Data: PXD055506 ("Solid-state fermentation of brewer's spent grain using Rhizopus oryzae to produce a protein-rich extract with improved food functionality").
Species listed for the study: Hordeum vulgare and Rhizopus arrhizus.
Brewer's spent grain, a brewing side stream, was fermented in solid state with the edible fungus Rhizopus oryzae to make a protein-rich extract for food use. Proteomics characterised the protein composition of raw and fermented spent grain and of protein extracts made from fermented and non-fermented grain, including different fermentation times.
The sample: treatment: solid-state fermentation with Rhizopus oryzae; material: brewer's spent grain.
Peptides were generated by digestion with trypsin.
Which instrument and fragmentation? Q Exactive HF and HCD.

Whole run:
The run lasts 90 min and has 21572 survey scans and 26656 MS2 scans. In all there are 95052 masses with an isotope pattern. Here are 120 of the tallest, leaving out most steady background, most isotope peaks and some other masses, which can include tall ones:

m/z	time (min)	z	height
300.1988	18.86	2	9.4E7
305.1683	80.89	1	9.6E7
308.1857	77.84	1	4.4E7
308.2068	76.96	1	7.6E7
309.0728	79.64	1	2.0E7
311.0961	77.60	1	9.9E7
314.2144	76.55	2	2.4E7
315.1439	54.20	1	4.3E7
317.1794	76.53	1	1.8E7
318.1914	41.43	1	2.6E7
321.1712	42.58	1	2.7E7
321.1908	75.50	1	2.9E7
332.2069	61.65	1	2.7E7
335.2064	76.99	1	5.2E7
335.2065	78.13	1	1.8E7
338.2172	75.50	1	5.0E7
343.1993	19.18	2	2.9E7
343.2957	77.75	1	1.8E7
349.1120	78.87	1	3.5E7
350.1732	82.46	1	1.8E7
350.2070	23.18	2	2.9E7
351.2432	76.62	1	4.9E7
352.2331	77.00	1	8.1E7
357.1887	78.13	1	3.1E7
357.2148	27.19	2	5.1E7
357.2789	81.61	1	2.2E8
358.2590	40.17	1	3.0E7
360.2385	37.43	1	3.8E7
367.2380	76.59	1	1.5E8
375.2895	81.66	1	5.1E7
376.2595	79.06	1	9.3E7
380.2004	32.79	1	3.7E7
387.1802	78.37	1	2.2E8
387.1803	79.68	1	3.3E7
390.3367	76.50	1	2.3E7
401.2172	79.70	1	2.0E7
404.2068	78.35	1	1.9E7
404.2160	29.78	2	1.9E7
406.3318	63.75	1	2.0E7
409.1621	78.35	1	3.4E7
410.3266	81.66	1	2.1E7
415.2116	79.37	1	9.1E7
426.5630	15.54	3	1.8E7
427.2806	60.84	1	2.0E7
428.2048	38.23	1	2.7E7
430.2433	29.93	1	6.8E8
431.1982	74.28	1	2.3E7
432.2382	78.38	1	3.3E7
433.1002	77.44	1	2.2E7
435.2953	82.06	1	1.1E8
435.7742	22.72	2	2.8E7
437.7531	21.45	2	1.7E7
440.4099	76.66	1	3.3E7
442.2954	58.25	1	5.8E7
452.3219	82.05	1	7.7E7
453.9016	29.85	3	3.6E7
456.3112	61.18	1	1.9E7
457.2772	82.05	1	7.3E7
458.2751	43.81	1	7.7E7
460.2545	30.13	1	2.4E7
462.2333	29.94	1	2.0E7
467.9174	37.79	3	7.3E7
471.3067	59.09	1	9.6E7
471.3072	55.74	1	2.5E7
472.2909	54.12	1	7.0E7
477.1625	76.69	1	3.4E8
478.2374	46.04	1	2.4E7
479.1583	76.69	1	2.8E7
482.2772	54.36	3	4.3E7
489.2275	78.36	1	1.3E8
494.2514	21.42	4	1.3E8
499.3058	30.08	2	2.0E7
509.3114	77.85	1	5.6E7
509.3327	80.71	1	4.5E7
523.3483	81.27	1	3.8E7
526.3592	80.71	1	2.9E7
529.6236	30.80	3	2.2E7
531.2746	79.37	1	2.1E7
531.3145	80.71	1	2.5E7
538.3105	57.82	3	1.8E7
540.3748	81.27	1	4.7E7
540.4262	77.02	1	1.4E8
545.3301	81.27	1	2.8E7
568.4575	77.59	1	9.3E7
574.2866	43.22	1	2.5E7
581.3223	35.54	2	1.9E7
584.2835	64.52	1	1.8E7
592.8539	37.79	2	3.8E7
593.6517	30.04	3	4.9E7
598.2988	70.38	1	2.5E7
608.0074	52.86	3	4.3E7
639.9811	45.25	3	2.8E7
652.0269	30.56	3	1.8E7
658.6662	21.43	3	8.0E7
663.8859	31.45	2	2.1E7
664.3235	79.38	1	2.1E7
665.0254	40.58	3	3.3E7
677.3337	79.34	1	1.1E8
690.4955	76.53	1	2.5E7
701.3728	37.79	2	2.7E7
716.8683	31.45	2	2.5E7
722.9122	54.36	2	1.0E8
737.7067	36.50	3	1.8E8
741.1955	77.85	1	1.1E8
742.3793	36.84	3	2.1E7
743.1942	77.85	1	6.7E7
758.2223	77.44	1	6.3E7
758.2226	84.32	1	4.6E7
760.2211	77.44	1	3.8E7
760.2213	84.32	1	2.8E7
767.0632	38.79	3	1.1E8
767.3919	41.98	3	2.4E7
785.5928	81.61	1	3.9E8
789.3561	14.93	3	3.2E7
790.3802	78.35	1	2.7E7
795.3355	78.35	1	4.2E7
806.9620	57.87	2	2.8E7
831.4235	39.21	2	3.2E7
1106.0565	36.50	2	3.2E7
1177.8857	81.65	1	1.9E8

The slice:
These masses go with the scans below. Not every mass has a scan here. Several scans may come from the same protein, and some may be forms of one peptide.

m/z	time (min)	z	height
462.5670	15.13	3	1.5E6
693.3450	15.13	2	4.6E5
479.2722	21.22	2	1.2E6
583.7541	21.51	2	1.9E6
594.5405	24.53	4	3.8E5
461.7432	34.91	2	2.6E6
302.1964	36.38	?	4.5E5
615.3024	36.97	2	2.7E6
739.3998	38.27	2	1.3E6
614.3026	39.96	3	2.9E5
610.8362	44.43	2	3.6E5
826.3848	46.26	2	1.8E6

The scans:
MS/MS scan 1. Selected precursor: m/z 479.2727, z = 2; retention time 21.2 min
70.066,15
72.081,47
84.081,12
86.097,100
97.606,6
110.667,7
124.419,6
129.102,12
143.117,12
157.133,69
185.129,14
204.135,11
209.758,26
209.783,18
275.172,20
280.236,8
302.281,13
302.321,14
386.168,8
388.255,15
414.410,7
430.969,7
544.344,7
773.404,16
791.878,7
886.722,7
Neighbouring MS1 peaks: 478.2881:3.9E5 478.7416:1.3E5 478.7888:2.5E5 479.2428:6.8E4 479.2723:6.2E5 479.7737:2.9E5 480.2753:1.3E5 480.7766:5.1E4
Fragment matches:
- 204.135: y2
- 275.172: y3
- 388.255: y4
- 544.344: y6
- 185.129: b2
- 129.102: y1-H2O
- 157.133: a2
- 386.168: internal-DNGV
- 72.081: imm V
- 84.081: imm K-NH3
- 86.097: imm L/I
Ranked matches:
- ALDNGVLAGK - 0.99

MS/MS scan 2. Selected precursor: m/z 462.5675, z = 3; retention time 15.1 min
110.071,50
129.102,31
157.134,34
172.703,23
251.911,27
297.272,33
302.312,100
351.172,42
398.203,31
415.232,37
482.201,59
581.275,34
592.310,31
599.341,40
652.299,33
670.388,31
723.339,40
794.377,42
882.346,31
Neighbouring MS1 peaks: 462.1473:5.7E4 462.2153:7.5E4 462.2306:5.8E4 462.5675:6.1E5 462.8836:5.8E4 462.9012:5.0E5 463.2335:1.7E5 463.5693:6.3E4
Fragment matches:
- 351.172: y3
- 592.310: y5
- 482.201: b4
- 581.275: b5
- 652.299: b6
- 723.339: b7
- 794.377: b8
- 129.102: y1-H2O
- 415.232: y4-CH4SO
- 670.388: y7-CH4SO
- 110.071: imm H
Ranked matches:
- NTHEVAAAIQGM[Oxidation]K - 0.99

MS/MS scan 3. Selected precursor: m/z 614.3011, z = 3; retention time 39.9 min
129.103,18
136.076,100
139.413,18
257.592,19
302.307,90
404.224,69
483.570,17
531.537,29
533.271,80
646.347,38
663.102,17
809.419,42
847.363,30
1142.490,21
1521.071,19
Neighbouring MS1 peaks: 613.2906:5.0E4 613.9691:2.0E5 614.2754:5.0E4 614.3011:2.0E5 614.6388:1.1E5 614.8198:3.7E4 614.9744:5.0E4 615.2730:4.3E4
Fragment matches:
- 404.224: y4
- 533.271: y5
- 646.347: y6
- 809.419: y7
- 847.363: b10
- 136.076: imm Y
Ranked matches:
- SGLGAGM[Oxidation]AADLAYIEGATR picked at isotope +1 - 0.90

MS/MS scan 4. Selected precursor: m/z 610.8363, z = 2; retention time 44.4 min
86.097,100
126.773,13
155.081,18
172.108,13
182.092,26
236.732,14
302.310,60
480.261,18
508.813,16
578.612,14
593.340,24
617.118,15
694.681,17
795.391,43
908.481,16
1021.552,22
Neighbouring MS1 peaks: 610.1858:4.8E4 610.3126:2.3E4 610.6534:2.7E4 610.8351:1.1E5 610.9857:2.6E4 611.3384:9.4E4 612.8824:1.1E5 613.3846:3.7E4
Fragment matches:
- 480.261: y4
- 593.340: y5
- 795.391: y7
- 908.481: y8
- 1021.552: y9
- 182.092: b2-H2O
- 172.108: a2
- 86.097: imm L/I
Ranked matches:
- QALLSDIFTGR - 0.99

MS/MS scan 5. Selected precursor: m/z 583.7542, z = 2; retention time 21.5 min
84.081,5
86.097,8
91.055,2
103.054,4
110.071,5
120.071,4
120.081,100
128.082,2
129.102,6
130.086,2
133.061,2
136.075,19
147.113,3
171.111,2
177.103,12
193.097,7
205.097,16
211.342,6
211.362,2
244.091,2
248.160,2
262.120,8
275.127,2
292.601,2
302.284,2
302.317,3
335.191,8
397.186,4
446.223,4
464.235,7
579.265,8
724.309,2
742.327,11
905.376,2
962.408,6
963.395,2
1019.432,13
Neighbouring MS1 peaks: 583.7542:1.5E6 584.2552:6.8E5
Fragment matches:
- 147.113: y1
- 248.160: y2
- 335.191: y3
- 464.235: y4
- 579.265: y5
- 742.327: y6
- 905.376: y7
- 962.408: y8
- 1019.432: y9
- 205.097: b2
- 262.120: b3
- 129.102: y1-H2O
- 130.086: y1-NH3
- 446.223: y4-H2O
- 724.309: y6-H2O
- 177.103: a2
- 84.081: imm K-NH3
- 120.081: imm F
- 136.075: imm Y
Ranked matches:
- FGGYYDESTK - 0.99

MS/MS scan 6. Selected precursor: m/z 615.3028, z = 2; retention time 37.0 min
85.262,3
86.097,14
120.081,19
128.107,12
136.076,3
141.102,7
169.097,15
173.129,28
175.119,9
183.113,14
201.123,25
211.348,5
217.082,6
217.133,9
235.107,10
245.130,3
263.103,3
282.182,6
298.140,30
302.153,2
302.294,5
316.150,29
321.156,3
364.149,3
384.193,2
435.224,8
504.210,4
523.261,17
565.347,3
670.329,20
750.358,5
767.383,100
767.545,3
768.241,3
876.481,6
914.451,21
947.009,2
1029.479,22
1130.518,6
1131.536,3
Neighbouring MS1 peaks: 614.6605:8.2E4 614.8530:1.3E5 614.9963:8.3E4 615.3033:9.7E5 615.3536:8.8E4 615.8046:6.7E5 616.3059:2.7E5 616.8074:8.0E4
Fragment matches:
- 175.119: y1
- 523.261: y5
- 670.329: y6
- 767.383: y7
- 384.193: y7++
- 914.451: y8
- 1029.479: y9
- 1130.518: y10
- 201.123: b2
- 316.150: b3
- 321.156: y2-NH3
- 750.358: y7-NH3
- 183.113: b2-H2O
- 298.140: b3-H2O
- 173.129: a2
- 217.082: internal-TD
- 217.133: internal-FP-CO
- 235.107: internal-AY
- 245.130: internal-FP
- 263.103: internal-DF
- 364.149: internal-TDF
- 120.081: imm F
- 136.076: imm Y
Ranked matches:
- VTDFPFGGAYR - 0.99

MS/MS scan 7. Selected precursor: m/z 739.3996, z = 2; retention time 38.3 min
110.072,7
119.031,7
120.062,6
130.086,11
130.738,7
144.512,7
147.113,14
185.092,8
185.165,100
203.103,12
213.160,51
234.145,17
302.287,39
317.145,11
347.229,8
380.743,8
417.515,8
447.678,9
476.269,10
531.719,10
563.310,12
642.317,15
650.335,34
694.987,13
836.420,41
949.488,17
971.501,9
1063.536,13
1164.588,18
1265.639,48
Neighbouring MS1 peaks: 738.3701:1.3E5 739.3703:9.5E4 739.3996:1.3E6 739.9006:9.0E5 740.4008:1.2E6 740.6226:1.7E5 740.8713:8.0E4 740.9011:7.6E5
Fragment matches:
- 147.113: y1
- 234.145: y2
- 347.229: y3
- 476.269: y4
- 563.310: y5
- 650.335: y6
- 836.420: y7
- 1063.536: y9
- 1164.588: y10
- 1265.639: y11
- 213.160: b2
- 130.086: y1-NH3
- 185.165: a2
- 185.092: internal-TT-H2O
- 203.103: internal-TT
- 317.145: internal-TTN
Ranked matches:
- VITTNLWSSELSK - 0.99

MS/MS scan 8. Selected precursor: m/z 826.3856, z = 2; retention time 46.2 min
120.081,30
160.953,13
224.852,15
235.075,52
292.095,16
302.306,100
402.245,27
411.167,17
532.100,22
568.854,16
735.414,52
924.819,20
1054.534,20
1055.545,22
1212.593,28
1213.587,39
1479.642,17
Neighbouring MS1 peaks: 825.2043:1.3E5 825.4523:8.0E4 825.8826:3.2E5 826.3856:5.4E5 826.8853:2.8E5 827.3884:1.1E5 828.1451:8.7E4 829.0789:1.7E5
Fragment matches:
- 402.245: y4
- 735.414: y7
- 1054.534: y10
- 1212.593: y12
- 235.075: b2
- 292.095: b3
- 120.081: imm F
- 1055.545: y10 13C
- 1213.587: y12 13C
Ranked matches:
- M[Oxidation]SGFGTGFDGYLGLGR picked at isotope +1 - 0.90

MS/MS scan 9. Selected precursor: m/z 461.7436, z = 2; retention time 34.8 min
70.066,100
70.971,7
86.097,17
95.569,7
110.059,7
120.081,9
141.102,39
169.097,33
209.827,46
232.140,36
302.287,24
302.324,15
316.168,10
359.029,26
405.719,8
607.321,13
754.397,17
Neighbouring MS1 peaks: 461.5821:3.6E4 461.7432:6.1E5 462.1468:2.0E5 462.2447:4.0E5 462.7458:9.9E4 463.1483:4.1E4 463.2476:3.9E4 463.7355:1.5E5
Fragment matches:
- 232.140: y2
- 607.321: y5
- 754.397: y6
- 169.097: b2
- 316.168: b3
- 141.102: a2
- 70.066: imm P
- 86.097: imm L/I
- 120.081: imm F
Ranked matches:
- PAFLFDGR - 0.55

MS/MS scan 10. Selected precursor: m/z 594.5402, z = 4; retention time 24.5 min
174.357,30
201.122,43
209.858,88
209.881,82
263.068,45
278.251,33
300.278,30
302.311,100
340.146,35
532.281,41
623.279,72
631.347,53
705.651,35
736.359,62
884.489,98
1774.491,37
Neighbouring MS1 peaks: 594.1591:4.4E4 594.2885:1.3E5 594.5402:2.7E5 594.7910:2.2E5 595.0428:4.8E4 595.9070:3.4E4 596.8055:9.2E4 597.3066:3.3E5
Fragment matches:
- 532.281: y4
- 631.347: y5
- 884.489: y8
- 623.279: b5
- 736.359: b6
- 201.122: a2
- 263.068: internal-M[Oxidation]D
Ranked matches:
- VEHEQIYM[Oxidation]DLSEPGVVDNRK picked at isotope +1 - 0.90

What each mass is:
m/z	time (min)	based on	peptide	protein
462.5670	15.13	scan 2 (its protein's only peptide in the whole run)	NTHEVAAAIQGM[Oxidation]K	60S ribosomal protein L17 (A0A9P6YIR9) (rests on one peptide)
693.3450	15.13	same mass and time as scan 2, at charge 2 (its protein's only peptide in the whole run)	NTHEVAAAIQGM[Oxidation]K	60S ribosomal protein L17 (A0A9P6YIR9) (rests on one peptide)
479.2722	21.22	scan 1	ALDNGVLAGK	Peptidase A1 domain-containing protein (A0A9P6X064)
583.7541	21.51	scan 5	FGGYYDESTK	Peptidase A1 domain-containing protein (A0A9P6X064)
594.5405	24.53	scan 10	VEHEQIYM[Oxidation]DLSEPGVVDNRK picked at isotope +1	UDP-glucose 6-dehydrogenase (A0A9P6Y0D8)
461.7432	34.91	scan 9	PAFLFDGR (uncertain)	UDP-glucose 6-dehydrogenase (A0A9P6Y0D8), if the peptide is right
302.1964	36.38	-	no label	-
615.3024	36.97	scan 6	VTDFPFGGAYR	Peptidase A1 domain-containing protein (A0A9P6X064)
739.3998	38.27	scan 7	VITTNLWSSELSK	UDP-glucose 6-dehydrogenase (A0A9P6Y0D8)
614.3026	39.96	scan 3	SGLGAGM[Oxidation]AADLAYIEGATR picked at isotope +1	UDP-glucose 6-dehydrogenase (A0A9P6Y0D8)
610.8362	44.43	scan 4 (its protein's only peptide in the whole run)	QALLSDIFTGR	Uncharacterized protein (A0A9P7CF68) (rests on one peptide)
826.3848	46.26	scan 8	M[Oxidation]SGFGTGFDGYLGLGR picked at isotope +1	Peptidase A1 domain-containing protein (A0A9P6X064)

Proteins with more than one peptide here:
- Scans 1, 5, 6 and 8: 4 peptides of Peptidase A1 domain-containing protein (G6F64_011099, A0A9P6X064). These scans cover residues 43-52, 131-157 and 355-364 of its 460 residues.
- Scans 3, 7 and 10: 3 peptides of UDP-glucose 6-dehydrogenase (G6F51_010883, A0A9P6Y0D8). These scans cover residues 96-114, 208-220 and 371-390 of its 472 residues. Scan 9 may belong here too.